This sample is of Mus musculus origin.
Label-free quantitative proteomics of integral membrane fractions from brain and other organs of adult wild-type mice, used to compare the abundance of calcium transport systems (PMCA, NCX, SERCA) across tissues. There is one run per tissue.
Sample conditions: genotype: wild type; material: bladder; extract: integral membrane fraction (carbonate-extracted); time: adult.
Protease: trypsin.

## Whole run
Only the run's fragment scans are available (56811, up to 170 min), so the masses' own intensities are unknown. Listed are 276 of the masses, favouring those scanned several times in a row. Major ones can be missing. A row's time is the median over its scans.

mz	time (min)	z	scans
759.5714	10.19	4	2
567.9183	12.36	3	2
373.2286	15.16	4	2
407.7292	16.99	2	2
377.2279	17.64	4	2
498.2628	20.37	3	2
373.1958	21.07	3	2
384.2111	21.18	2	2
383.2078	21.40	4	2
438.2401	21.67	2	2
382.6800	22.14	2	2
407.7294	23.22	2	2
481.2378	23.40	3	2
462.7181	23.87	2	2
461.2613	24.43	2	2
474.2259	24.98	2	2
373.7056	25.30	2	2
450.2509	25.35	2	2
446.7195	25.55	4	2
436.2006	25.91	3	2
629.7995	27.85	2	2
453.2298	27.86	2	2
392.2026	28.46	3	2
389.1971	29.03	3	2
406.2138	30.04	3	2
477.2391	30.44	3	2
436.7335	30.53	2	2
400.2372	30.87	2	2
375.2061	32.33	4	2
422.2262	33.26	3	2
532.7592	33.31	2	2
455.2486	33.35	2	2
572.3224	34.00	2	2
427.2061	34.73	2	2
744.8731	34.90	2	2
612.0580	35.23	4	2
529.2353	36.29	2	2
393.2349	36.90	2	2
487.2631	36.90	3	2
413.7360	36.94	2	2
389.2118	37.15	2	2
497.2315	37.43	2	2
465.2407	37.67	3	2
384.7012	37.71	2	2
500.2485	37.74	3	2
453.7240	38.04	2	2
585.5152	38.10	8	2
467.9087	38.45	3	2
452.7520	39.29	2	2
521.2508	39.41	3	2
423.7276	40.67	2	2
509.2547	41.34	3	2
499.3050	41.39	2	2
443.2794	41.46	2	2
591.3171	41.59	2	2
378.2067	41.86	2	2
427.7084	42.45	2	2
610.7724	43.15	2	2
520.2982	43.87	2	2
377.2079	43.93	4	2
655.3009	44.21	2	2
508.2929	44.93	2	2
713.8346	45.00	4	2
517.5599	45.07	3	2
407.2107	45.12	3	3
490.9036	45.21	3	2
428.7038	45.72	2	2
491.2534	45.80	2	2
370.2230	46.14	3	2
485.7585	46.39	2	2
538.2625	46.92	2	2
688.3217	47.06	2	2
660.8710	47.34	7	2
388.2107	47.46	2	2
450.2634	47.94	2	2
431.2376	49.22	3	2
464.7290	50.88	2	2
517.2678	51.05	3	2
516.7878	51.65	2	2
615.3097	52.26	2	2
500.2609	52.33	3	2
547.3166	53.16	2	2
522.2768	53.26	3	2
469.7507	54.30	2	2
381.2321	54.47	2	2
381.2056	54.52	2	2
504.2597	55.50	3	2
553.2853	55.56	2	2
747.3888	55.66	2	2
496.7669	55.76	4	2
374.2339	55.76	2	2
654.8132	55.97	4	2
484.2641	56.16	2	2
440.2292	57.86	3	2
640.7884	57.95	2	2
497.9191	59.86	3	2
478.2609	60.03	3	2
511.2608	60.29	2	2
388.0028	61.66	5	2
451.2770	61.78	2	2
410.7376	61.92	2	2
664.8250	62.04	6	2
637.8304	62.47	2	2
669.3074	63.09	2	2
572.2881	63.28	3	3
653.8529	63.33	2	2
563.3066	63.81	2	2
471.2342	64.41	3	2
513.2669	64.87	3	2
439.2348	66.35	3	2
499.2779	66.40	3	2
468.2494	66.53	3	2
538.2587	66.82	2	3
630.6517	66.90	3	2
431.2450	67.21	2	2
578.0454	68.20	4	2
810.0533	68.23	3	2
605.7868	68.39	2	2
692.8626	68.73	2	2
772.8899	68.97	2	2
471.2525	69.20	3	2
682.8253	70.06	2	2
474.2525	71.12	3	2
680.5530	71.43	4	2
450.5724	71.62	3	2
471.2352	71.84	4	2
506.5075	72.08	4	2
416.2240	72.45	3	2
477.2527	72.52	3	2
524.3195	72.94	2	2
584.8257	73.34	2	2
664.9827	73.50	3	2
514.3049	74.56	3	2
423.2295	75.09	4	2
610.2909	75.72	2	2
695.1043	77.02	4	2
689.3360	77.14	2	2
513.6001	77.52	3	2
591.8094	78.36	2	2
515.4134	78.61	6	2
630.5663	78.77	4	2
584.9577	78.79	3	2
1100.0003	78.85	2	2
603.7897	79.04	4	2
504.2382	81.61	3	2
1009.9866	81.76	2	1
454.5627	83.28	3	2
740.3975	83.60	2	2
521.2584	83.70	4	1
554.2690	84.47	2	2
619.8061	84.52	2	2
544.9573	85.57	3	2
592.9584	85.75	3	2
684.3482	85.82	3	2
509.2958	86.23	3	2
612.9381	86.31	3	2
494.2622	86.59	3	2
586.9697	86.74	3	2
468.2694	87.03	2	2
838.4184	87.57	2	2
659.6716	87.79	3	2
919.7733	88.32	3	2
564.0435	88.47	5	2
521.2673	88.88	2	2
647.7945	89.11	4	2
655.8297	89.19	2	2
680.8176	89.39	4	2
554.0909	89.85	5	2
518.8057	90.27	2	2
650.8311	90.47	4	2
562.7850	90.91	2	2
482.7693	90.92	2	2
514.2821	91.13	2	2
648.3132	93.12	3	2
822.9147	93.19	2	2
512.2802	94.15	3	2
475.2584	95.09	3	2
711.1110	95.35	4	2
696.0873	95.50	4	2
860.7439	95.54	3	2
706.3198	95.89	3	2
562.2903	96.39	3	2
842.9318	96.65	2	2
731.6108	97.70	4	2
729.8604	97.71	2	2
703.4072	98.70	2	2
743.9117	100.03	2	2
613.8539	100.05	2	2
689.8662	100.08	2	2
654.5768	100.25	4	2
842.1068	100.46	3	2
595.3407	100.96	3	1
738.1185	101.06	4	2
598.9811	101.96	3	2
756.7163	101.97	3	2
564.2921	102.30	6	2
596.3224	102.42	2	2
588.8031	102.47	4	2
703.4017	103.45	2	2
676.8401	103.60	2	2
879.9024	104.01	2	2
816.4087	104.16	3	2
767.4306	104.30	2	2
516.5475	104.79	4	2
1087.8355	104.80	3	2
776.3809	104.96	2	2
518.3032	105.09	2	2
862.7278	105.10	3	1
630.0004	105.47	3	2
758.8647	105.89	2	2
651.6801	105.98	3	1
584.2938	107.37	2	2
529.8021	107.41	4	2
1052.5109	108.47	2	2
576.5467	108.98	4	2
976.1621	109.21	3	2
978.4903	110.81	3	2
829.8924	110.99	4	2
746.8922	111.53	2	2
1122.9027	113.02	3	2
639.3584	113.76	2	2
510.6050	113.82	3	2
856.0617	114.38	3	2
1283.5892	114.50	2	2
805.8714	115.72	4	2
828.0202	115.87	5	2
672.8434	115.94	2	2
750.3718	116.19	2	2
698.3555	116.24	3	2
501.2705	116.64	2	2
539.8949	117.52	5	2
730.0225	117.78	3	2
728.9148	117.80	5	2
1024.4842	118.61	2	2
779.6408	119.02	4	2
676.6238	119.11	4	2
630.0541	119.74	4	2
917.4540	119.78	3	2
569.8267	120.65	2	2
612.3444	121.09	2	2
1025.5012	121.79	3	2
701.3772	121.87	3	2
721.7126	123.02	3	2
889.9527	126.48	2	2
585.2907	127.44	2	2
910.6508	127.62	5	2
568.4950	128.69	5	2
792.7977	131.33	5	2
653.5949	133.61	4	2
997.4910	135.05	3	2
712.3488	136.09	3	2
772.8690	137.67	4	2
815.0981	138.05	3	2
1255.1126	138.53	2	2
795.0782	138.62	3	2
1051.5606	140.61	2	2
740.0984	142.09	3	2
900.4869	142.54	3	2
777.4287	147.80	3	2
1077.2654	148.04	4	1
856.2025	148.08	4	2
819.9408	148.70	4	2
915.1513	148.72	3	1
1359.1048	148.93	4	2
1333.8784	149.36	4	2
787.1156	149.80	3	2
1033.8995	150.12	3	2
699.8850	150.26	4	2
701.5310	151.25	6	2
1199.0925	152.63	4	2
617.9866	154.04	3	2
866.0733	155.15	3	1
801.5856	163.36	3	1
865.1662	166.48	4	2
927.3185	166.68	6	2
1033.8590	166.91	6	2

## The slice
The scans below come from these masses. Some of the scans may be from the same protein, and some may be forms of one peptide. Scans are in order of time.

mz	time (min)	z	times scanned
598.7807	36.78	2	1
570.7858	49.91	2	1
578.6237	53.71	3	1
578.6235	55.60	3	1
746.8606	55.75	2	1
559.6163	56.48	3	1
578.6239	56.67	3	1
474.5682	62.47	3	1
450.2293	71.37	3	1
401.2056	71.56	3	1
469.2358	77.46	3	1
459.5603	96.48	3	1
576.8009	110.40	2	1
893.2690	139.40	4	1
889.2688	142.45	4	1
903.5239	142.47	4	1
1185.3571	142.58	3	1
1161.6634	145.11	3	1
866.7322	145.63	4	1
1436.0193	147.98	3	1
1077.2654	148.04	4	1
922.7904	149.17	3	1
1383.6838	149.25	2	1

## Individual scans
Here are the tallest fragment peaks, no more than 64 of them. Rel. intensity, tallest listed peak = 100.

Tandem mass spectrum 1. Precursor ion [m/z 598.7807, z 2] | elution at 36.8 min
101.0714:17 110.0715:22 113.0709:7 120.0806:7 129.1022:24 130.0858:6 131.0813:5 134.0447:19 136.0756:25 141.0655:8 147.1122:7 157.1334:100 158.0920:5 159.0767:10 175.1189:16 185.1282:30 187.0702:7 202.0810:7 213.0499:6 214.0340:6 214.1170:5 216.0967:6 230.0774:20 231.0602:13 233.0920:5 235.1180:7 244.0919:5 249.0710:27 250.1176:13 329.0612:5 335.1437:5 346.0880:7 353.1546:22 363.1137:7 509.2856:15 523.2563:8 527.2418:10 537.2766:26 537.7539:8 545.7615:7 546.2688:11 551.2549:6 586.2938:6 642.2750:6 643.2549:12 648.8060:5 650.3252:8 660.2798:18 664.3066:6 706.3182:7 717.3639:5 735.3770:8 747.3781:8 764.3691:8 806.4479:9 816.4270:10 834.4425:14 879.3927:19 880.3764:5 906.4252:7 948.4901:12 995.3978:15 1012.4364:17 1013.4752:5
Proposed peptide: ALSQHPTVNDD (near certain)
Ion assignments: y1+ 134.0447 | y2+ 249.0710 | y3+ 363.1137 | y6+ 660.2798 | y9+ 1012.4364 | b2+ 185.1282 | b5+ 537.2766 | b7+ 735.3770 | b8+ 834.4425 | b9+ 948.4901 | y2-H2O+ 231.0602 | y3-NH3+ 346.0880 | y6-H2O+ 642.2750 | y6-NH3+ 643.2549 | y9-NH3+ 995.3978 | b7-H2O+ 717.3639 | b8-H2O+ 816.4270 | b10-H2O++ 523.2563 | a2+ 157.1334 | a5+ 509.2856 | a8+ 806.4479 | int. ND-CO 202.0810 | int. VN 214.1170 | int. SQ 216.0967 | int. ND 230.0774 | int. HP 235.1180 | int. SQH-H2O 335.1437 | int. SQH 353.1546 | int. PTVND 527.2418 | imm. Q 101.0714 | imm. H 110.0715

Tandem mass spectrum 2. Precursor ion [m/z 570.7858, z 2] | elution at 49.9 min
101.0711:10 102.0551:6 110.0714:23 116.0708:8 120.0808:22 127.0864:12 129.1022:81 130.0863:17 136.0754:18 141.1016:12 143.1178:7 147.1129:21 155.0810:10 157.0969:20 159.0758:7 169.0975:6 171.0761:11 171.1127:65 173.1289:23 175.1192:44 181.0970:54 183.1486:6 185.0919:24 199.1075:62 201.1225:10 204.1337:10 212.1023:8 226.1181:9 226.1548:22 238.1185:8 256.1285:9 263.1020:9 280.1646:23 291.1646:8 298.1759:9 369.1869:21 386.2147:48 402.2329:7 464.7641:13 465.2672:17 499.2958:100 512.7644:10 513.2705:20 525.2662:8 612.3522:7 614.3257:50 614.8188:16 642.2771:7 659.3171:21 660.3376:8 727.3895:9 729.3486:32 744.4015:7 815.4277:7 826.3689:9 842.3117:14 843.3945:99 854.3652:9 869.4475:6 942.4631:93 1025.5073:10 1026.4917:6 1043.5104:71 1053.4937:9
Proposed peptide: PTVNDDLPNR (near certain)
Ion assignments: y1+ 175.1192 | y3+ 386.2147 | y4+ 499.2958 | y5+ 614.3257 | y6+ 729.3486 | y7+ 843.3945 | y8+ 942.4631 | y9+ 1043.5104 | b2+ 199.1075 | b3+ 298.1759 | b6+ 642.2771 | y3-NH3+ 369.1869 | y7-NH3+ 826.3689 | y9-H2O+ 1025.5073 | y9-NH3+ 1026.4917 | b2-H2O+ 181.0970 | b3-H2O+ 280.1646 | a2+ 171.1127 | int. TV-CO 173.1289 | int. TV 201.1225 | int. PN 212.1023

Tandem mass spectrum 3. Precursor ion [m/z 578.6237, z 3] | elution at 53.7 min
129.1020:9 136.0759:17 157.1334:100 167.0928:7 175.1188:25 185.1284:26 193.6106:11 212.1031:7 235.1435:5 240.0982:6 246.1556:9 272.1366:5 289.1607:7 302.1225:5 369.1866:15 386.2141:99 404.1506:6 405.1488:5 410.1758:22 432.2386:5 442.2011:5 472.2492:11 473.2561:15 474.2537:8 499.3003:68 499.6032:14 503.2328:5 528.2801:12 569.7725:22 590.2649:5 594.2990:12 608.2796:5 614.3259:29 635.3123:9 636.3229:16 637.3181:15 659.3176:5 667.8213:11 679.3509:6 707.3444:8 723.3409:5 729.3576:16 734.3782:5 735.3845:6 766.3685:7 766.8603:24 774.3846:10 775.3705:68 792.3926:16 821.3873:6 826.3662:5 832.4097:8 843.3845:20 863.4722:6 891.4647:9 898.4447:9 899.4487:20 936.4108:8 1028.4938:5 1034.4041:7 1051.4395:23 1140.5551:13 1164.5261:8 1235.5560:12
Against scan 2, this peptide measures about 593.29 Da heavier. The peaks in common include scan 2's y1+, y3+, y4+, y5+, y6+ and y7+. Moved by the same mass: scan 2's b2+ to 792.3926 (b7+ here), b3+ to 891.4647 (b8+ here), b6+ to 1235.5560 (b11+ here).
Proposed peptide: ALSQH(+57.02)PTVNDDLPNR (very likely)
Ion assignments: y1+ 175.1188 | y2+ 289.1607 | y3+ 386.2141 | y3++ 193.6106 | y4+ 499.3003 | y5+ 614.3259 | y6+ 729.3576 | y7+ 843.3845 | y10+ 1140.5551 | y11++ 667.8213 | y13++ 775.3705 | b2+ 185.1284 | b5+ 594.2990 | b7+ 792.3926 | b8+ 891.4647 | b11+ 1235.5560 | y2-NH3+ 272.1366 | y3-NH3+ 369.1866 | y7-NH3+ 826.3662 | y11-NH3++ 659.3176 | y13-H2O++ 766.3685 | y13-NH3++ 766.8603 | b7-H2O+ 774.3846 | a2+ 157.1334 | a8+ 863.4722 | int. PN 212.1031 | int. SQH(+57.02) 410.1758

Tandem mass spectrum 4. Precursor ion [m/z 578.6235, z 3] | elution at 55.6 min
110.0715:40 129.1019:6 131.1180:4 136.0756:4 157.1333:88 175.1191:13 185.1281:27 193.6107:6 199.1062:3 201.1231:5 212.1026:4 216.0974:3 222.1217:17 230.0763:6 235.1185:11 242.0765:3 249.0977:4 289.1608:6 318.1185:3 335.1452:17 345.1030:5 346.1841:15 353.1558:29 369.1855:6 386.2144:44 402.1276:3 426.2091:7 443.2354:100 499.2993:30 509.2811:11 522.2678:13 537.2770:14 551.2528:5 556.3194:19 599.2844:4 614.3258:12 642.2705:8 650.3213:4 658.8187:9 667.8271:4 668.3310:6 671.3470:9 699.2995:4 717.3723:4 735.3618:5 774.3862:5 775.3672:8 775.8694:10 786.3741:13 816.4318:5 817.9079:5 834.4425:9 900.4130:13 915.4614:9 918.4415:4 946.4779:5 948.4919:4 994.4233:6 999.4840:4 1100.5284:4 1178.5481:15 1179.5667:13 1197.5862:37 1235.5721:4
Proposed peptide: ALSQHPTVND(+57.02)DLPNR (long shot); or ALSQHPTVNDD(+57.02)LPNR (long shot)
The site of the modification is ambiguous.
Ion assignments, assuming the first: y1+ 175.1191 | y2+ 289.1608 | y3+ 386.2144 | y3++ 193.6107 | y4+ 499.2993 | y5+ 614.3258 | y6+ 786.3741 | y7+ 900.4130 | y8+ 999.4840 | y9+ 1100.5284 | y10+ 1197.5862 | y11++ 667.8271 | y13++ 775.3672 | b2+ 185.1281 | b5+ 537.2770 | b8+ 834.4425 | b9+ 948.4919 | b11+ 1235.5721 | y3-NH3+ 369.1855 | y10-H2O+ 1179.5667 | y11-H2O++ 658.8187 | b7-H2O+ 717.3723 | b8-H2O+ 816.4318 | a2+ 157.1333 | a5+ 509.2811 | int. PT 199.1062 | int. LS 201.1231 | int. PN 212.1026 | int. SQ 216.0974 | int. HP 235.1185 | int. SQH-H2O 335.1452 | int. SQH 353.1558 | int. ND(+57.02)D 402.1276 | imm. H 110.0715 | y13++ M+1 775.8694

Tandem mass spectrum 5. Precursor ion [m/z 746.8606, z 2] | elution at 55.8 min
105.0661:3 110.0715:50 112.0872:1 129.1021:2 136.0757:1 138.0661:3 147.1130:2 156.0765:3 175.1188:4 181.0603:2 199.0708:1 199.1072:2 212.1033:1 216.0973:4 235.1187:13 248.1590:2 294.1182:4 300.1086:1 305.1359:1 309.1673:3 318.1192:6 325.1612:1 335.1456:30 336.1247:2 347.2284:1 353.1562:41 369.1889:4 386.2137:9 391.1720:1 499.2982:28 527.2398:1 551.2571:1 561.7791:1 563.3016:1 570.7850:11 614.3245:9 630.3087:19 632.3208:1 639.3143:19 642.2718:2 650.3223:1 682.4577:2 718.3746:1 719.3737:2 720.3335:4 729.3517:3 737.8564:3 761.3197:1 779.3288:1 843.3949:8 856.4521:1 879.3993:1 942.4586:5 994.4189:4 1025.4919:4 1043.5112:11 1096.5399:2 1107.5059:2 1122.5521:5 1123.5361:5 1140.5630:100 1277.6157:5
Relative to scan 3, this peptide measures about 241.14 Da lighter. Shared peaks include scan 3's y1+, y3+, y4+, y5+, y6+, y7+ and y10+. Moved by the same mass: scan 3's b5+ to 353.1562 (b3+ here), b7+ to 551.2571 (b5+ here), b8+ to 650.3223 (b6+ here), b11+ to 994.4189 (b9+ here).
Proposed peptide: SQHPTVNDDLPNR (near certain)
Ion assignments: y1+ 175.1188 | y3+ 386.2137 | y4+ 499.2982 | y5+ 614.3245 | y6+ 729.3517 | y7+ 843.3949 | y8+ 942.4586 | y9+ 1043.5112 | y10+ 1140.5630 | y10++ 570.7850 | y11+ 1277.6157 | y11++ 639.3143 | b2+ 216.0973 | b3+ 353.1562 | b5+ 551.2571 | b6+ 650.3223 | b8+ 879.3993 | b9+ 994.4189 | b10+ 1107.5059 | y3-NH3+ 369.1889 | y9-H2O+ 1025.4919 | y10-H2O+ 1122.5521 | y10-NH3+ 1123.5361 | y10-H2O++ 561.7791 | y11-H2O++ 630.3087 | b2-NH3+ 199.0708 | b3-H2O+ 335.1456 | a3+ 325.1612 | parent-H2O++ 737.8564 | int. PT 199.1072 | int. PN 212.1033 | int. HP 235.1187 | int. PTVNDD 642.2718 | imm. H 110.0715 | imm. R-NH3 112.0872

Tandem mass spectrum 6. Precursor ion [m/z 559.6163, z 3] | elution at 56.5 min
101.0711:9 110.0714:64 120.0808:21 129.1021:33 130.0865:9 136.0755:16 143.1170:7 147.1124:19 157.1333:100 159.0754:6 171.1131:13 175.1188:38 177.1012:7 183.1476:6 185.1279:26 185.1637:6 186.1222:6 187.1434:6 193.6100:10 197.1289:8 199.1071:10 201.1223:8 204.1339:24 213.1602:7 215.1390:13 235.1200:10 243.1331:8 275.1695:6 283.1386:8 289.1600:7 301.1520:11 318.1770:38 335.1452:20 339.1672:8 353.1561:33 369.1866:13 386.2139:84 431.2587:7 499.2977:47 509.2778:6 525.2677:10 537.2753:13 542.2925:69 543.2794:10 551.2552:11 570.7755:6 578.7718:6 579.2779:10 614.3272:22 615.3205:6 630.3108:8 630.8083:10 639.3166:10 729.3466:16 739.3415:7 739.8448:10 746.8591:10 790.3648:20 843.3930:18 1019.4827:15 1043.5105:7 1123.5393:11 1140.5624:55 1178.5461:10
Against scan 3, the neutral mass is about 57.02 Da lighter. The peaks in common include scan 3's y2+, y3+, y3++, y4+, y5+, y6+, y7+ and y10+. Moved by the same mass, divided by the ion's charge: scan 3's b5+ to 537.2753, b11+ to 1178.5461, y11++ to 639.3166, y13++ to 746.8591.
Proposed peptide: ALSQHPTVNDDLPNR (near certain)
Ion assignments: y1+ 175.1188 | y2+ 289.1600 | y3+ 386.2139 | y3++ 193.6100 | y4+ 499.2977 | y5+ 614.3272 | y6+ 729.3466 | y7+ 843.3930 | y9+ 1043.5105 | y10+ 1140.5624 | y11++ 639.3166 | y13++ 746.8591 | b2+ 185.1279 | b5+ 537.2753 | b11+ 1178.5461 | y3-NH3+ 369.1866 | y10-NH3+ 1123.5393 | y11-H2O++ 630.3108 | y11-NH3++ 630.8083 | a2+ 157.1333 | int. PT-CO 171.1131 | int. PT 199.1071 | int. LS 201.1223 | int. HP 235.1200 | int. SQH-H2O 335.1452 | int. SQH 353.1561 | imm. Q 101.0711 | imm. H 110.0714

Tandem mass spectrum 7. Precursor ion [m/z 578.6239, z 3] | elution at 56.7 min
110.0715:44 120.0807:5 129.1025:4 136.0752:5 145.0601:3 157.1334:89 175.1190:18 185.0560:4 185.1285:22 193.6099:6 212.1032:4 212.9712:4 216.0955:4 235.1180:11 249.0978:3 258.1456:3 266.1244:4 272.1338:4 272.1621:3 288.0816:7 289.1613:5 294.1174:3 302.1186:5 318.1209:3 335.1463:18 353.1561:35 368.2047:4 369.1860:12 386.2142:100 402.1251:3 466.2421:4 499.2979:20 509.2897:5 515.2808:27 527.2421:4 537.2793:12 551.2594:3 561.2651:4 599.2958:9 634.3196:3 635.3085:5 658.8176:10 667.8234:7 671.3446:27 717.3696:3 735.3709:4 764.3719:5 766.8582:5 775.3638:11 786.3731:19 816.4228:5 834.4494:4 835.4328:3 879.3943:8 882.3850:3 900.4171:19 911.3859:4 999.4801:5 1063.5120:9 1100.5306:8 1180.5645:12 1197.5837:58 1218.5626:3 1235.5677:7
The same precursor as scan 3, but 3 min later. A modification may sit on another residue here, which would move the fragments between the two sites. The peaks in common include that scan's b11+, y1+, y2+, y3+, y3++, y4+, y11++ and y13++.
Proposed peptide: ALSQHPTVNDD(+57.02)LPNR (very likely)
Ion assignments: y1+ 175.1190 | y2+ 289.1613 | y3+ 386.2142 | y3++ 193.6099 | y4+ 499.2979 | y5+ 671.3446 | y6+ 786.3731 | y7+ 900.4171 | y8+ 999.4801 | y9+ 1100.5306 | y10+ 1197.5837 | y10++ 599.2958 | y11++ 667.8234 | y13++ 775.3638 | b2+ 185.1285 | b3+ 272.1621 | b5+ 537.2793 | b7+ 735.3709 | b8+ 834.4494 | b10+ 1063.5120 | b11+ 1235.5677 | y2-NH3+ 272.1338 | y3-H2O+ 368.2047 | y3-NH3+ 369.1860 | y10-NH3+ 1180.5645 | y11-H2O++ 658.8176 | y13-NH3++ 766.8582 | b7-H2O+ 717.3696 | a2+ 157.1334 | int. PN 212.1032 | int. SQ 216.0955 | int. HP 235.1180 | int. QH 266.1244 | int. DD(+57.02) 288.0816 | int. SQH-H2O 335.1463 | int. SQH 353.1561 | int. NDD(+57.02) 402.1251 | int. LSQH 466.2421 | int. PTVND 527.2421 | imm. H 110.0715

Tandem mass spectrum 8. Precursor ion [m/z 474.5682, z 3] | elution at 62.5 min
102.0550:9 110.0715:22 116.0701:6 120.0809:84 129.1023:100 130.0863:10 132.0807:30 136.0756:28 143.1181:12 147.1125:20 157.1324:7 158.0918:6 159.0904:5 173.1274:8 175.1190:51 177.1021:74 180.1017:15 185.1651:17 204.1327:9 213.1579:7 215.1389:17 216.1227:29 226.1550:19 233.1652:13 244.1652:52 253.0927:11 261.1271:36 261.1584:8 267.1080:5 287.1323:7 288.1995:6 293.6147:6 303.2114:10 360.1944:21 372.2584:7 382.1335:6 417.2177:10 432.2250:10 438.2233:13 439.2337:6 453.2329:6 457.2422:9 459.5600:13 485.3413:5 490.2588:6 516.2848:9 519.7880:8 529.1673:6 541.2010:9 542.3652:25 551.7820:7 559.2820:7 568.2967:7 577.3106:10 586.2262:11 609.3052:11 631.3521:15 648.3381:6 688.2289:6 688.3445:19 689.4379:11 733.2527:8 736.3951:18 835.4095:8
Proposed peptide: (+57.02)-FDHEM(+15.99)FGLKPK (toss-up); or FD(+57.02)HEM(+15.99)FGLKPK (long shot); or FDH(+57.02)EM(+15.99)FGLKPK (long shot)
The site of the modification is ambiguous.
Ion assignments, assuming the first: y1+ 147.1125 | y2+ 244.1652 | y3+ 372.2584 | y4+ 485.3413 | y5+ 542.3652 | y6+ 689.4379 | y9++ 551.7820 | y10++ 609.3052 | b4+ 586.2262 | b4++ 293.6147 | b5+ 733.2527 | y1-H2O+ 129.1023 | y1-NH3+ 130.0863 | y2-H2O+ 226.1550 | y9-CH4SO++ 519.7880 | a1+ 177.1021 | parent-CH4SO+++ 453.2329 | int. DHE 382.1335 | int. DHEM(+15.99) 529.1673 | imm. E 102.0550 | imm. H 110.0715 | imm. F 120.0809

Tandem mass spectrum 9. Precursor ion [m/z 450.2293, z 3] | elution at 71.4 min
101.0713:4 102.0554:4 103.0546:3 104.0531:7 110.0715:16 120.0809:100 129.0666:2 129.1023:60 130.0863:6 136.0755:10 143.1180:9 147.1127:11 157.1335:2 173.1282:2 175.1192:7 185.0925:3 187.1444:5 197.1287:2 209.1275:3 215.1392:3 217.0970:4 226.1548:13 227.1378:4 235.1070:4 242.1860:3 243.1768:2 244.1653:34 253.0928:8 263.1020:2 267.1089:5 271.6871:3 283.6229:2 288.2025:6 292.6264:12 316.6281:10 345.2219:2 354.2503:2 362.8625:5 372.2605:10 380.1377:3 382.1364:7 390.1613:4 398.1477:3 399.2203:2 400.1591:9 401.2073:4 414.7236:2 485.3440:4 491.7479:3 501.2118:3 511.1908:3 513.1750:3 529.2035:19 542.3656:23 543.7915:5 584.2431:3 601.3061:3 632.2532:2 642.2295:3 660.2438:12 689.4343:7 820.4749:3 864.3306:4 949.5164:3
Proposed peptide: FDHEMFGLKPK (near certain)
Ion assignments: y1+ 147.1127 | y2+ 244.1653 | y3+ 372.2605 | y4+ 485.3440 | y4++ 243.1768 | y5+ 542.3656 | y5++ 271.6871 | y6+ 689.4343 | y6++ 345.2219 | y7+ 820.4749 | y8+ 949.5164 | y9++ 543.7915 | y9+++ 362.8625 | y10++ 601.3061 | y10+++ 401.2073 | b2+ 263.1020 | b3+ 400.1591 | b4+ 529.2035 | b5+ 660.2438 | b7+ 864.3306 | y1-H2O+ 129.1023 | y1-NH3+ 130.0863 | y2-H2O+ 226.1548 | y2-NH3+ 227.1378 | y3-H2O+ 354.2503 | b4-H2O+ 511.1908 | b5-H2O+ 642.2295 | a2+ 235.1070 | a4+ 501.2118 | a5+ 632.2532 | int. LK 242.1860 | int. DH 253.0928 | int. HE 267.1089 | int. HEM-H2O 380.1377 | int. DHE 382.1364 | int. HEM 398.1477 | int. DHEM 513.1750 | imm. E 102.0554 | imm. M 104.0531 | imm. H 110.0715 | imm. F 120.0809

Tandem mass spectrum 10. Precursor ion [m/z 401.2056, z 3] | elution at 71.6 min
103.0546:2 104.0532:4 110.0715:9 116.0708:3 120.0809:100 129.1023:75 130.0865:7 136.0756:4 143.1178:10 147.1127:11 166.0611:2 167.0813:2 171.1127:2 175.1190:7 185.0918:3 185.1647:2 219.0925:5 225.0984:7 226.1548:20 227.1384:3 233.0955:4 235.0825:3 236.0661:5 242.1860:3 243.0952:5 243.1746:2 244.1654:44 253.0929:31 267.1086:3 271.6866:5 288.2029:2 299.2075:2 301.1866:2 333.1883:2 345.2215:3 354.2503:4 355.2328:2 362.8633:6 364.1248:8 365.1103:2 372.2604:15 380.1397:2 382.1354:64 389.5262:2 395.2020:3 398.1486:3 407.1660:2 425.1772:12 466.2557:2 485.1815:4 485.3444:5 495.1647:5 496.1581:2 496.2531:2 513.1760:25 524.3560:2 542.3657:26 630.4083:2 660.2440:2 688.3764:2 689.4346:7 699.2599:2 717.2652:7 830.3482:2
Against scan 9, the neutral mass is about 147.07 Da lighter. Shared peaks include scan 9's y3+, y4+, y4++, y5+, y5++, y6+, y6++ and y9+++. Shifted by that mass: scan 9's b3+ to 253.0929 (b2+ here), b4+ to 382.1354 (b3+ here), b5+ to 513.1760 (b4+ here), b7+ to 717.2652 (b6+ here).
Proposed peptide: DHEMFGLKPK (near certain)
Ion assignments: y1+ 147.1127 | y2+ 244.1654 | y3+ 372.2604 | y4+ 485.3444 | y4++ 243.1746 | y5+ 542.3657 | y5++ 271.6866 | y6+ 689.4346 | y6++ 345.2215 | y9+++ 362.8633 | b2+ 253.0929 | b3+ 382.1354 | b4+ 513.1760 | b5+ 660.2440 | b6+ 717.2652 | b7+ 830.3482 | y1-H2O+ 129.1023 | y1-NH3+ 130.0865 | y2-H2O+ 226.1548 | y2-NH3+ 227.1384 | y3-H2O+ 354.2503 | y3-NH3+ 355.2328 | y8-H2O++ 466.2557 | b2-H2O+ 235.0825 | b3-H2O+ 364.1248 | b4-H2O+ 495.1647 | b6-H2O+ 699.2599 | a2+ 225.0984 | a4+ 485.1815 | parent-H2O+++ 395.2020 | int. GL-CO 143.1178 | int. GL 171.1127 | int. LK 242.1860 | int. HE 267.1086 | int. GLK 299.2075 | int. HEM-H2O 380.1397 | int. HEM 398.1486 | imm. M 104.0532 | imm. H 110.0715 | imm. F 120.0809

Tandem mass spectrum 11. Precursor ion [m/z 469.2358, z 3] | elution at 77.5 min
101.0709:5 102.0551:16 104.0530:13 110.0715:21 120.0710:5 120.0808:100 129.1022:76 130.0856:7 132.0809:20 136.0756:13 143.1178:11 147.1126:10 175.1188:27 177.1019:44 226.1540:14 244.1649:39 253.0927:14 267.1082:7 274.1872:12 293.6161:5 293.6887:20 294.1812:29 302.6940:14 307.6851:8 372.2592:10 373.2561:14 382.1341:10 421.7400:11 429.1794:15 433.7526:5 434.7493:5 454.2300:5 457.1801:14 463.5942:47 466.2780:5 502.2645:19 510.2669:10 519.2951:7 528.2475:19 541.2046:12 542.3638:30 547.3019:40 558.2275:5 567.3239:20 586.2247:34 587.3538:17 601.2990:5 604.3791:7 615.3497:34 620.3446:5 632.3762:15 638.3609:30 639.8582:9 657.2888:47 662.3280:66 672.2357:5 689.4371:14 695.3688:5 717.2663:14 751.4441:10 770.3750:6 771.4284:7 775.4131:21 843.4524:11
Proposed peptide: (+57.02)-FDHEMFGLKPK (toss-up); or FDH(+57.02)EMFGLKPK (long shot); or FD(+57.02)HEMFGLKPK (long shot)
The site of the modification is ambiguous.
Ion assignments, assuming the first: y1+ 147.1126 | y2+ 244.1649 | y3+ 372.2592 | y5+ 542.3638 | y6+ 689.4371 | y10++ 601.2990 | b3+ 457.1801 | b4+ 586.2247 | b4++ 293.6161 | b5+ 717.2663 | y1-H2O+ 129.1022 | y1-NH3+ 130.0856 | y2-H2O+ 226.1540 | a1+ 177.1019 | a4+ 558.2275 | int. DHE 382.1341 | imm. E 102.0551 | imm. M 104.0530 | imm. H 110.0715 | imm. F 120.0808

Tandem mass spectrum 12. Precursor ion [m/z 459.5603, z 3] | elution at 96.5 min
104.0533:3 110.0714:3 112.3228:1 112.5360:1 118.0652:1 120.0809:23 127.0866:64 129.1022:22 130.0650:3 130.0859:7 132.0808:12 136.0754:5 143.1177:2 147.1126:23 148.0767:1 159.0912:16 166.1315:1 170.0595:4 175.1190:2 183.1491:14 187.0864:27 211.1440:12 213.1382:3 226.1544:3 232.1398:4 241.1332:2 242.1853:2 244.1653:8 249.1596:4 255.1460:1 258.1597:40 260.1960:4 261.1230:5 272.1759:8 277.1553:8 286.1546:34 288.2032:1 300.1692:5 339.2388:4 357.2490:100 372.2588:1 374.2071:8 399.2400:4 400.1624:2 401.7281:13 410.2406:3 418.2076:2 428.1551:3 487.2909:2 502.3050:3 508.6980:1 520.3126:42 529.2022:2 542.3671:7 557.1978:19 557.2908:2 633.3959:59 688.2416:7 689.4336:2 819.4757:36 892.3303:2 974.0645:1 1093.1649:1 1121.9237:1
Proposed peptide: (+27.99)-FDHEMFGLKPK (long shot)
Ion assignments: y1+ 147.1126 | y2+ 244.1653 | y3+ 372.2588 | y5+ 542.3671 | y6+ 689.4336 | b3+ 428.1551 | b4+ 557.1978 | b5+ 688.2416 | b7+ 892.3303 | y1-H2O+ 129.1022 | y1-NH3+ 130.0859 | y2-H2O+ 226.1544 | a1+ 148.0767 | a3+ 400.1624 | a4+ 529.2022 | imm. M 104.0533 | imm. H 110.0714 | imm. F 120.0809

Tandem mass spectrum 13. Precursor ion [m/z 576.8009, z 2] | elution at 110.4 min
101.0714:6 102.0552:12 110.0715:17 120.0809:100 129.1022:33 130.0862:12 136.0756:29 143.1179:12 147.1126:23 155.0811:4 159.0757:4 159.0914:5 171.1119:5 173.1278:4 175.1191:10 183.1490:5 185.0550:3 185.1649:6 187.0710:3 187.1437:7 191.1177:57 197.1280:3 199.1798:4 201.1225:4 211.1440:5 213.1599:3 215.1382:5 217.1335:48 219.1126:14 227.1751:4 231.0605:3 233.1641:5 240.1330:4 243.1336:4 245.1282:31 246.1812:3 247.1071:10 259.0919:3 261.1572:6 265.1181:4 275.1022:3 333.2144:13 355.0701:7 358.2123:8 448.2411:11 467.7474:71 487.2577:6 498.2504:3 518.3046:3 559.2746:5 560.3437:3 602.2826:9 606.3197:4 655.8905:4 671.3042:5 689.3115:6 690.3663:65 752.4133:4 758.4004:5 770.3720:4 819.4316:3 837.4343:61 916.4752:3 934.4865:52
Proposed peptide: AFPFLEDSVK (near certain)
Ion assignments: y1+ 147.1126 | y2+ 246.1812 | y3+ 333.2144 | y4+ 448.2411 | y6+ 690.3663 | y7+ 837.4343 | y8+ 934.4865 | y8++ 467.7474 | b2+ 219.1126 | y1-H2O+ 129.1022 | y1-NH3+ 130.0862 | y5-H2O+ 559.2746 | y7-H2O+ 819.4316 | y8-H2O+ 916.4752 | a2+ 191.1177 | int. LE-CO 215.1382 | int. FP-CO 217.1335 | int. FL-CO 233.1641 | int. LE 243.1336 | int. FP 245.1282 | int. FL 261.1572 | int. PFL 358.2123 | int. PFLE 487.2577 | int. PFLED 602.2826 | int. PFLEDS 689.3115 | imm. E 102.0552 | imm. F 120.0809

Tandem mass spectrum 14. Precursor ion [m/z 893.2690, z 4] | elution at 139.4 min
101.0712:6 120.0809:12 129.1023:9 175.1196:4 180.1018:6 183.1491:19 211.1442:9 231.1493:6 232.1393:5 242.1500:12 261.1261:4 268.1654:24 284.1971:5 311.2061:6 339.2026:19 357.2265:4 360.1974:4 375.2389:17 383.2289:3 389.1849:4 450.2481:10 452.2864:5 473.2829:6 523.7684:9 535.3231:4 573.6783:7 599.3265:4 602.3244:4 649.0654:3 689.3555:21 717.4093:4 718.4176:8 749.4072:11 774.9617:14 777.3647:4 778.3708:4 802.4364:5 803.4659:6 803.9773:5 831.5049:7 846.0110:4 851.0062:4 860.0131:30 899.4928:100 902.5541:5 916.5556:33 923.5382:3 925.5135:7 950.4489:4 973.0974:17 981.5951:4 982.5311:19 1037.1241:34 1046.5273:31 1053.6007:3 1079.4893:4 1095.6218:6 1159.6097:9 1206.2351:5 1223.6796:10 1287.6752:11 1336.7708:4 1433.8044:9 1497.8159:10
Proposed peptide: KVFPPNLEKPTLAIIGLIQPLGAIM(+15.99)PISELQGR (near certain)
Ion assignments: y1+ 175.1196 | y2+ 232.1393 | y3+ 360.1974 | y4+ 473.2829 | y5+ 602.3244 | y6+ 689.3555 | y7+ 802.4364 | y8+ 899.4928 | y8++ 450.2481 | y9+ 1046.5273 | y9++ 523.7684 | y10+ 1159.6097 | y12+ 1287.6752 | y14+ 1497.8159 | y14++ 749.4072 | b3+ 375.2389 | b8+ 925.5135 | b9+ 1053.6007 | b13++ 718.4176 | b14++ 774.9617 | b15++ 831.5049 | b16++ 860.0131 | b16+++ 573.6783 | b17++ 916.5556 | b18++ 973.0974 | b18+++ 649.0654 | b19++ 1037.1241 | b23++ 1206.2351 | b26+++ 923.5382 | y9-CH4SO+ 982.5311 | y12-CH4SO+ 1223.6796 | y14-CH4SO+ 1433.8044 | y14-CH4SO++ 717.4093 | b2-NH3+ 211.1442 | b3-H2O+ 357.2265 | b16-H2O++ 851.0062 | int. IQ 242.1500 | int. IM(+15.99) 261.1261 | int. PLG 268.1654 | int. IIG 284.1971 | int. IQP 339.2026 | int. PTLA 383.2289 | int. GAIM(+15.99) 389.1849 | int. LIQP 452.2864 | imm. Q 101.0712 | imm. F 120.0809

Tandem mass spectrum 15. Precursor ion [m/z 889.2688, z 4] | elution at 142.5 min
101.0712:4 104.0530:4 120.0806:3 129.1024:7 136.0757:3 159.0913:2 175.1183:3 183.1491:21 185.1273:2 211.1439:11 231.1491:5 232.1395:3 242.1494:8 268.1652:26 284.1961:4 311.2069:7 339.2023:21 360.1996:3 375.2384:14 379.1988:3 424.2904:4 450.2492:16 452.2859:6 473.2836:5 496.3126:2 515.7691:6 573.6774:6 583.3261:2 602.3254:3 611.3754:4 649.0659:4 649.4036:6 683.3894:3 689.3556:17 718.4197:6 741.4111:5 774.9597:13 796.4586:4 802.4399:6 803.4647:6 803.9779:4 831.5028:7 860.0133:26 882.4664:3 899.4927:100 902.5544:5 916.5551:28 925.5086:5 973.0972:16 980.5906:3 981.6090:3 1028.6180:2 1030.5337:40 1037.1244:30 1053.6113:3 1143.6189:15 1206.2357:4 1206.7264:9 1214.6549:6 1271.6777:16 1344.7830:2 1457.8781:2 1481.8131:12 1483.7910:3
Relative to scan 14, the neutral mass is about 16.00 Da lighter. Shared peaks include scan 14's y2+, y3+, y4+, y5+, y6+, y7+, y8+ and y8++. Moved by the same mass, divided by the ion's charge: that scan's y9+ to 1030.5337, y9++ to 515.7691, y10+ to 1143.6189, y12+ to 1271.6777, y14+ to 1481.8131.
Proposed peptide: KVFPPNLEKPTLAIIGLIQPLGAIMPISELQGR (near certain)
Ion assignments: y1+ 175.1183 | y2+ 232.1395 | y3+ 360.1996 | y4+ 473.2836 | y5+ 602.3254 | y6+ 689.3556 | y7+ 802.4399 | y8+ 899.4927 | y8++ 450.2492 | y9+ 1030.5337 | y9++ 515.7691 | y10+ 1143.6189 | y11+ 1214.6549 | y12+ 1271.6777 | y14+ 1481.8131 | y14++ 741.4111 | b3+ 375.2384 | b6+ 683.3894 | b8+ 925.5086 | b9+ 1053.6113 | b13++ 718.4197 | b14++ 774.9597 | b15++ 831.5028 | b16++ 860.0133 | b16+++ 573.6774 | b17++ 916.5551 | b17+++ 611.3754 | b18++ 973.0972 | b18+++ 649.0659 | b19++ 1037.1244 | b23++ 1206.2357 | y8-NH3+ 882.4664 | b2-NH3+ 211.1439 | b19-NH3++ 1028.6180 | int. LA 185.1273 | int. IQ 242.1494 | int. PLG 268.1652 | int. IIG 284.1961 | int. IQP 339.2023 | int. LIQP 452.2859 | int. PTLAI 496.3126 | int. PLGAIM 583.3261 | imm. Q 101.0712 | imm. M 104.0530 | imm. F 120.0806 | b18+++ M+1 649.4036

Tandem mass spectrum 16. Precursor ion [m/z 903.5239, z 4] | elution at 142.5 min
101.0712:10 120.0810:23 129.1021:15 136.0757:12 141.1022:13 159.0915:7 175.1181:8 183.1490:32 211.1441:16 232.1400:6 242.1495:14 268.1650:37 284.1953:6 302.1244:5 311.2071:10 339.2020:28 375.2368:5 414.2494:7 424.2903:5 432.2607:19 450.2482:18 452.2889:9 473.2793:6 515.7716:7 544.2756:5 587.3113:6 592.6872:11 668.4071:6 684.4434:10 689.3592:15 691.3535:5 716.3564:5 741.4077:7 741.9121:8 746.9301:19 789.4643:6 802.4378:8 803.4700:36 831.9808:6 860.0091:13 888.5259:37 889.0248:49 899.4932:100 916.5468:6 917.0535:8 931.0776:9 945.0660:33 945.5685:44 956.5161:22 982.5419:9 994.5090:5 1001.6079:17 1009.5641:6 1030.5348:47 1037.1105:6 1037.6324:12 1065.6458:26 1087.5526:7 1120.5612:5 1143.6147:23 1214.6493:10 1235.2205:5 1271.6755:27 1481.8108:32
Proposed peptide: K(+57.02)VFPPNLEKPTLAIIGLIQPLGAIMPISELQGR (long shot); or KVFPPNLE(+57.02)KPTLAIIGLIQPLGAIMPISELQGR (long shot); or (+57.02)-KVFPPNLEKPTLAIIGLIQPLGAIMPISELQGR (long shot)
The site of the modification is ambiguous.
Ion assignments, assuming the first: y1+ 175.1181 | y2+ 232.1400 | y4+ 473.2793 | y6+ 689.3592 | y7+ 802.4378 | y8+ 899.4932 | y8++ 450.2482 | y9+ 1030.5348 | y9++ 515.7716 | y10+ 1143.6147 | y11+ 1214.6493 | y12+ 1271.6755 | y14+ 1481.8108 | y14++ 741.4077 | b3+ 432.2607 | b8+ 982.5419 | b13++ 746.9301 | b14++ 803.4700 | b15++ 860.0091 | b16++ 888.5259 | b16+++ 592.6872 | b17++ 945.0660 | b18++ 1001.6079 | b19++ 1065.6458 | b2-NH3+ 268.1650 | b3-H2O+ 414.2494 | int. PL-CO 183.1490 | int. PL 211.1441 | int. IQ 242.1495 | int. IIG 284.1953 | int. IQP 339.2020 | int. LIQP 452.2889 | imm. Q 101.0712 | imm. F 120.0810 | y14++ M+1 741.9121 | b16++ M+1 889.0248 | b17++ M+1 945.5685

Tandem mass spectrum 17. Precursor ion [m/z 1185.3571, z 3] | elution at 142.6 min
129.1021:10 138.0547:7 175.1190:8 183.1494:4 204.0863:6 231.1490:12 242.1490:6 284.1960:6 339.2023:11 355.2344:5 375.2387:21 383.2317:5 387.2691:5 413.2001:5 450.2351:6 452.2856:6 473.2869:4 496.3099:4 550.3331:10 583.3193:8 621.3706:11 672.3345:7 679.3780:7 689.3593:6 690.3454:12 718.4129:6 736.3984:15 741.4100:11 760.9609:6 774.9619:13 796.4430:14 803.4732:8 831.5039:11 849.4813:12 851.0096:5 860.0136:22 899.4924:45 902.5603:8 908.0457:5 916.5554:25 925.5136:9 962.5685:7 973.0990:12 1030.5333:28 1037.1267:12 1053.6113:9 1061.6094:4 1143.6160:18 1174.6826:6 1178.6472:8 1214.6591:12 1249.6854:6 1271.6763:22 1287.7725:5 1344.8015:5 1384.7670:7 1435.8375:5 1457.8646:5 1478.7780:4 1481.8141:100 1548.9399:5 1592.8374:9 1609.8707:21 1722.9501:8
Same neutral mass as scan 15, at another charge and at about the same time. The peaks in common include that scan's y6+, y8+, y9+, y10+, y11+, y12+, y14+ and y14++.
Proposed peptide: KVFPPNLEKPTLAIIGLIQPLGAIMPISELQGR (near certain)
Ion assignments: y1+ 175.1190 | y4+ 473.2869 | y6+ 689.3593 | y8+ 899.4924 | y9+ 1030.5333 | y10+ 1143.6160 | y11+ 1214.6591 | y12+ 1271.6763 | y13+ 1384.7670 | y14+ 1481.8141 | y14++ 741.4100 | y15+ 1609.8707 | y16+ 1722.9501 | b3+ 375.2387 | b8+ 925.5136 | b9+ 1053.6113 | b13+ 1435.8375 | b13++ 718.4129 | b14++ 774.9619 | b15++ 831.5039 | b16++ 860.0136 | b17++ 916.5554 | b18++ 973.0990 | b19++ 1037.1267 | y6-NH3+ 672.3345 | y15-NH3+ 1592.8374 | b16-H2O++ 851.0096 | b17-NH3++ 908.0457 | int. IQ 242.1490 | int. IIG 284.1960 | int. IQP 339.2023 | int. LIQ 355.2344 | int. PTLA 383.2317 | int. LIQP 452.2856 | int. PTLAI 496.3099 | int. PPNLEK 679.3780

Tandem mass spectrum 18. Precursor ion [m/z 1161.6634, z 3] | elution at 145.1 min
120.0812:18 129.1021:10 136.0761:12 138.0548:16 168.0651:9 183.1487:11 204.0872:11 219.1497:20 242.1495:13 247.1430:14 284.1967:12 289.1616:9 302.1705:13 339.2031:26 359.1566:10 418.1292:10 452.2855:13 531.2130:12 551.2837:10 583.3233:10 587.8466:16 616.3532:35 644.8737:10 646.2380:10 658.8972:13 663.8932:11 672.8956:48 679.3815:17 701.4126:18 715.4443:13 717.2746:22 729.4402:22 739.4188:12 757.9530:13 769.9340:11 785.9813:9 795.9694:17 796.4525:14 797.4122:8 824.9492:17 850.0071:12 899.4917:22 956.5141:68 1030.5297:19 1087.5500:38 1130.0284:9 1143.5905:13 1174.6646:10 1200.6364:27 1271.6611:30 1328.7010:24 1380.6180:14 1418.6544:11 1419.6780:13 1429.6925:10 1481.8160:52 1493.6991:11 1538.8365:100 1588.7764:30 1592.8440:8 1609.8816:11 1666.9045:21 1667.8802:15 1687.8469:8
Proposed peptide: VFPPNLEKPTLAIIGLIQPLGAIMPISE(+57.02)LQGR (long shot)
Ion assignments: y8+ 956.5141 | y9+ 1087.5500 | y10+ 1200.6364 | y11+ 1271.6611 | y12+ 1328.7010 | y14+ 1538.8365 | y14++ 769.9340 | y15+ 1666.9045 | b2+ 247.1430 | b7+ 797.4122 | b15++ 795.9694 | y15-H2O++ 824.9492 | a2+ 219.1497 | int. LGA 242.1495 | int. IIG 284.1967 | int. IQP 339.2031 | int. LIQP 452.2855 | int. PPNLE 551.2837 | int. PLGAIM 583.3233 | imm. F 120.0812

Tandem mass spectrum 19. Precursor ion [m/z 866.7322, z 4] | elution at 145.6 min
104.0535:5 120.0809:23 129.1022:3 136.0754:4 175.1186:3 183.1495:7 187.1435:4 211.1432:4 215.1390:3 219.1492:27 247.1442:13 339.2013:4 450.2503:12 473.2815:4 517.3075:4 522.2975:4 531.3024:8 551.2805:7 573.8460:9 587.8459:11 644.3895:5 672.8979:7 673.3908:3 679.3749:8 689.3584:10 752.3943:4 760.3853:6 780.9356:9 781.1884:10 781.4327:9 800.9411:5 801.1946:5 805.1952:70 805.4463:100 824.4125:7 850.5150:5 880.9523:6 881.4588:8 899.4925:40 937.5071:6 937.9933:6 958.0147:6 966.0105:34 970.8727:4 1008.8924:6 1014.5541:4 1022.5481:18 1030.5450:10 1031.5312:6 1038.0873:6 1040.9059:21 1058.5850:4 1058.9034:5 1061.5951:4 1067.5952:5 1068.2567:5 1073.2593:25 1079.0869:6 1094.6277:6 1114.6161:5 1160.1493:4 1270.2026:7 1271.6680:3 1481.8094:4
Proposed peptide: no confident match

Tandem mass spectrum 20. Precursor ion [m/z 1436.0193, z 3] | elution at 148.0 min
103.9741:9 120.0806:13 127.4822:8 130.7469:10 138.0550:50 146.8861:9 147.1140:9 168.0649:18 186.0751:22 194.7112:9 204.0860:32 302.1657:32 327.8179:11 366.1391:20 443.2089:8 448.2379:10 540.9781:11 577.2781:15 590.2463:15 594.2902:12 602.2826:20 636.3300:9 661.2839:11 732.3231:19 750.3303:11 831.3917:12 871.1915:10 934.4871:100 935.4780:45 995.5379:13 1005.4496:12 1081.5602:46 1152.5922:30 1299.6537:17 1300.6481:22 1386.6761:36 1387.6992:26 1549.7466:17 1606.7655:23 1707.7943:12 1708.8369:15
Relative to scan 13, the neutral mass is about 3153.45 Da heavier. Recurring here: scan 13's y1+, y4+ and y8+.
Proposed peptide: EFTETAAVFEDGSREDGIDVVIFATGYSFAFPFLEDSVK (very likely)
Ion assignments: y1+ 147.1140 | y4+ 448.2379 | y5+ 577.2781 | y8+ 934.4871 | y9+ 1081.5602 | y10+ 1152.5922 | y11+ 1299.6537 | y12+ 1386.6761 | y13+ 1549.7466 | y14+ 1606.7655 | y15+ 1707.7943 | b7+ 750.3303 | b5-H2O+ 590.2463 | b6-H2O+ 661.2839 | b7-H2O+ 732.3231 | b8-H2O+ 831.3917 | int. PFLED 602.2826 | imm. F 120.0806 | y11+ M+1 1300.6481

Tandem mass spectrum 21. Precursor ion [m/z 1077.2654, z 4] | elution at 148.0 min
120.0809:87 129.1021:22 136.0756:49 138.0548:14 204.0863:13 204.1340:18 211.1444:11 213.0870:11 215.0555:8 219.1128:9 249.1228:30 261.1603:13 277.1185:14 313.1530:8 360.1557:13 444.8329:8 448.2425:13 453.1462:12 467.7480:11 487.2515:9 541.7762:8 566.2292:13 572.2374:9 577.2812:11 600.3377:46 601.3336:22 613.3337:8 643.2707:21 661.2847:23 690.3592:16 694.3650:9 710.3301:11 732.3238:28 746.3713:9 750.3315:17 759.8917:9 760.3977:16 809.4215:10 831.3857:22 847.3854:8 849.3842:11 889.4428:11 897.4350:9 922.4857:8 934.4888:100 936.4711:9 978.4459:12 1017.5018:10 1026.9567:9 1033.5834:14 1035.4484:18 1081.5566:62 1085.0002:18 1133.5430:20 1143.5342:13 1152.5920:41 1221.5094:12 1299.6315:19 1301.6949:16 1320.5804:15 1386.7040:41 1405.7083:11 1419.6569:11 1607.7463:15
The same neutral mass as scan 20, at another charge and at about the same time. Recurring here: scan 20's b7+, y4+, y5+, y8+, y9+, y10+ and y12+.
Proposed peptide: EFTETAAVFEDGSREDGIDVVIFATGYSFAFPFLEDSVK (very likely)
Ion assignments: y4+ 448.2425 | y5+ 577.2812 | y6+ 690.3592 | y8+ 934.4888 | y8++ 467.7480 | y9+ 1081.5566 | y10+ 1152.5920 | y12+ 1386.7040 | b2+ 277.1185 | b7+ 750.3315 | b19++ 1035.4484 | b20++ 1085.0002 | y1-H2O+ 129.1021 | b3-H2O+ 360.1557 | b6-H2O+ 661.2847 | b7-H2O+ 732.3238 | b8-H2O+ 831.3857 | b9-H2O+ 978.4459 | a2+ 249.1228 | int. FA 219.1128 | int. IF 261.1603 | imm. F 120.0809 | imm. Y 136.0756

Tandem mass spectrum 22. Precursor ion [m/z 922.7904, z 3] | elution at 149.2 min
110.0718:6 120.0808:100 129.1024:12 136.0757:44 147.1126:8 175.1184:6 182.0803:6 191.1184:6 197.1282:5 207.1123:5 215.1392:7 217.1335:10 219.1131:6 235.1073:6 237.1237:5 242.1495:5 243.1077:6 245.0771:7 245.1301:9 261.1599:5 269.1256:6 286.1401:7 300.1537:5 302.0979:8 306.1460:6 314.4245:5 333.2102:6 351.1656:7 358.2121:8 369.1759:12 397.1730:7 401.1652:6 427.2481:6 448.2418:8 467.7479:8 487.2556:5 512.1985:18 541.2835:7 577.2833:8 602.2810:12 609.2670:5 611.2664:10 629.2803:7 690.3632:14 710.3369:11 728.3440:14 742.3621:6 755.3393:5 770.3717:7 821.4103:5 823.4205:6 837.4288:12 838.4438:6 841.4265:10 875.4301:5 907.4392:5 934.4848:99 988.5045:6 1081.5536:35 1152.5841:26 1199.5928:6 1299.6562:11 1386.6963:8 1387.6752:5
Against scan 21, this peptide measures about 1539.68 Da lighter. Shared peaks include that scan's y4+, y5+, y6+, y8+, y8++, y9+, y10+ and y12+.
Proposed peptide: EDGIDVVIFATGYSFAFPFLEDSVK (near certain)
Ion assignments: y1+ 147.1126 | y3+ 333.2102 | y4+ 448.2418 | y5+ 577.2833 | y6+ 690.3632 | y7+ 837.4288 | y8+ 934.4848 | y8++ 467.7479 | y9+ 1081.5536 | y9++ 541.2835 | y10+ 1152.5841 | y11+ 1299.6562 | y12+ 1386.6963 | b2+ 245.0771 | b3+ 302.0979 | b6+ 629.2803 | b7+ 728.3440 | b8+ 841.4265 | b9+ 988.5045 | y1-H2O+ 129.1024 | b4-H2O+ 397.1730 | b5-H2O+ 512.1985 | b6-H2O+ 611.2664 | b7-H2O+ 710.3369 | b8-H2O+ 823.4205 | b12-H2O+ 1199.5928 | int. FA-CO 191.1184 | int. SF-CO 207.1123 | int. FP-CO 217.1335 | int. FA 219.1131 | int. SF 235.1073 | int. FP 245.1301 | int. IF 261.1599 | int. DGI 286.1401 | int. SFA 306.1460 | int. PFL 358.2121 | int. DGID 401.1652 | int. PFLE 487.2556 | int. PFLED 602.2810 | imm. F 120.0808 | imm. Y 136.0757

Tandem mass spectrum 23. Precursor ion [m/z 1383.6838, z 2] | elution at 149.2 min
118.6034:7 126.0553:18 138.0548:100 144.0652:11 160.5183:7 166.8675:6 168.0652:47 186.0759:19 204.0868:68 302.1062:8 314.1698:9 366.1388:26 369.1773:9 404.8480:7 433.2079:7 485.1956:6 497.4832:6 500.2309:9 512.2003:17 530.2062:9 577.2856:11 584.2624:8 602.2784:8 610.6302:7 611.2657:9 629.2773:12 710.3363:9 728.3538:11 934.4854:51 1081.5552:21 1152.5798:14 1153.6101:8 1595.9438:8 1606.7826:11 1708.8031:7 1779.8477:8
Same neutral mass as scan 22, at another charge and at about the same time. Recurring here: scan 22's b6+, b7+, y5+, y8+, y9+ and y10+.
Proposed peptide: EDGIDVVIFATGYSFAFPFLEDSVK (very likely)
Ion assignments: y5+ 577.2856 | y8+ 934.4854 | y9+ 1081.5552 | y10+ 1152.5798 | y14+ 1606.7826 | b5+ 530.2062 | b6+ 629.2773 | b7+ 728.3538 | b5-H2O+ 512.2003 | b6-H2O+ 611.2657 | b7-H2O+ 710.3363 | int. DVV 314.1698 | int. PFLED 602.2784

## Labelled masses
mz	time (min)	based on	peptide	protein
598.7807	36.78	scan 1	ALSQHPTVNDD	Fmo5
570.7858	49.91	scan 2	PTVNDDLPNR	Fmo5
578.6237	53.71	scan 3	ALSQH(+57.02)PTVNDDLPNR	Fmo5
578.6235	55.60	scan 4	ALSQHPTVND(+57.02)DLPNR (only a guess)	Fmo5, if the peptide is right
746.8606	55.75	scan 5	SQHPTVNDDLPNR	Fmo5
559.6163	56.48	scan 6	ALSQHPTVNDDLPNR	Fmo5
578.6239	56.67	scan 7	ALSQHPTVNDD(+57.02)LPNR	Fmo5
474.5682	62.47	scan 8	(+57.02)-FDHEM(+15.99)FGLKPK (site uncertain)	Fmo5
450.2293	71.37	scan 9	FDHEMFGLKPK	Fmo5
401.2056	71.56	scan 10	DHEMFGLKPK	Fmo5
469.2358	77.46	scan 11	(+57.02)-FDHEMFGLKPK (site uncertain)	Fmo5
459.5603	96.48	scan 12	(+27.99)-FDHEMFGLKPK (only a guess)	Fmo5, if the peptide is right
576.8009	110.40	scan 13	AFPFLEDSVK	Fmo5
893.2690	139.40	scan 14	KVFPPNLEKPTLAIIGLIQPLGAIM(+15.99)PISELQGR	Fmo5
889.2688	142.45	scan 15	KVFPPNLEKPTLAIIGLIQPLGAIMPISELQGR	Fmo5
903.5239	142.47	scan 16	K(+57.02)VFPPNLEKPTLAIIGLIQPLGAIMPISELQGR (only a guess)	Fmo5, if the peptide is right
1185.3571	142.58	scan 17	KVFPPNLEKPTLAIIGLIQPLGAIMPISELQGR	Fmo5
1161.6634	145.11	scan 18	VFPPNLEKPTLAIIGLIQPLGAIMPISE(+57.02)LQGR (only a guess)	Fmo5, if the peptide is right
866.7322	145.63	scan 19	not assigned	-
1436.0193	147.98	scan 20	EFTETAAVFEDGSREDGIDVVIFATGYSFAFPFLEDSVK	Fmo5
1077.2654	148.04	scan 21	EFTETAAVFEDGSREDGIDVVIFATGYSFAFPFLEDSVK	Fmo5
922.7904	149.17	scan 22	EDGIDVVIFATGYSFAFPFLEDSVK	Fmo5
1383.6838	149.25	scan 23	EDGIDVVIFATGYSFAFPFLEDSVK	Fmo5

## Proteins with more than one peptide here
- Scans 1, 2, 3, 5, 6, 7, 8, 9, 10, 11, 13, 14, 15, 17, 20, 21, 22 and 23: 10 peptides of Flavin-containing monooxygenase 5 (Fmo5, P97872). These scans cover residues 265-275, 278-292, 306-344 and 355-387 of its 533 residues. Scans 4, 12, 16 and 18 may belong here too.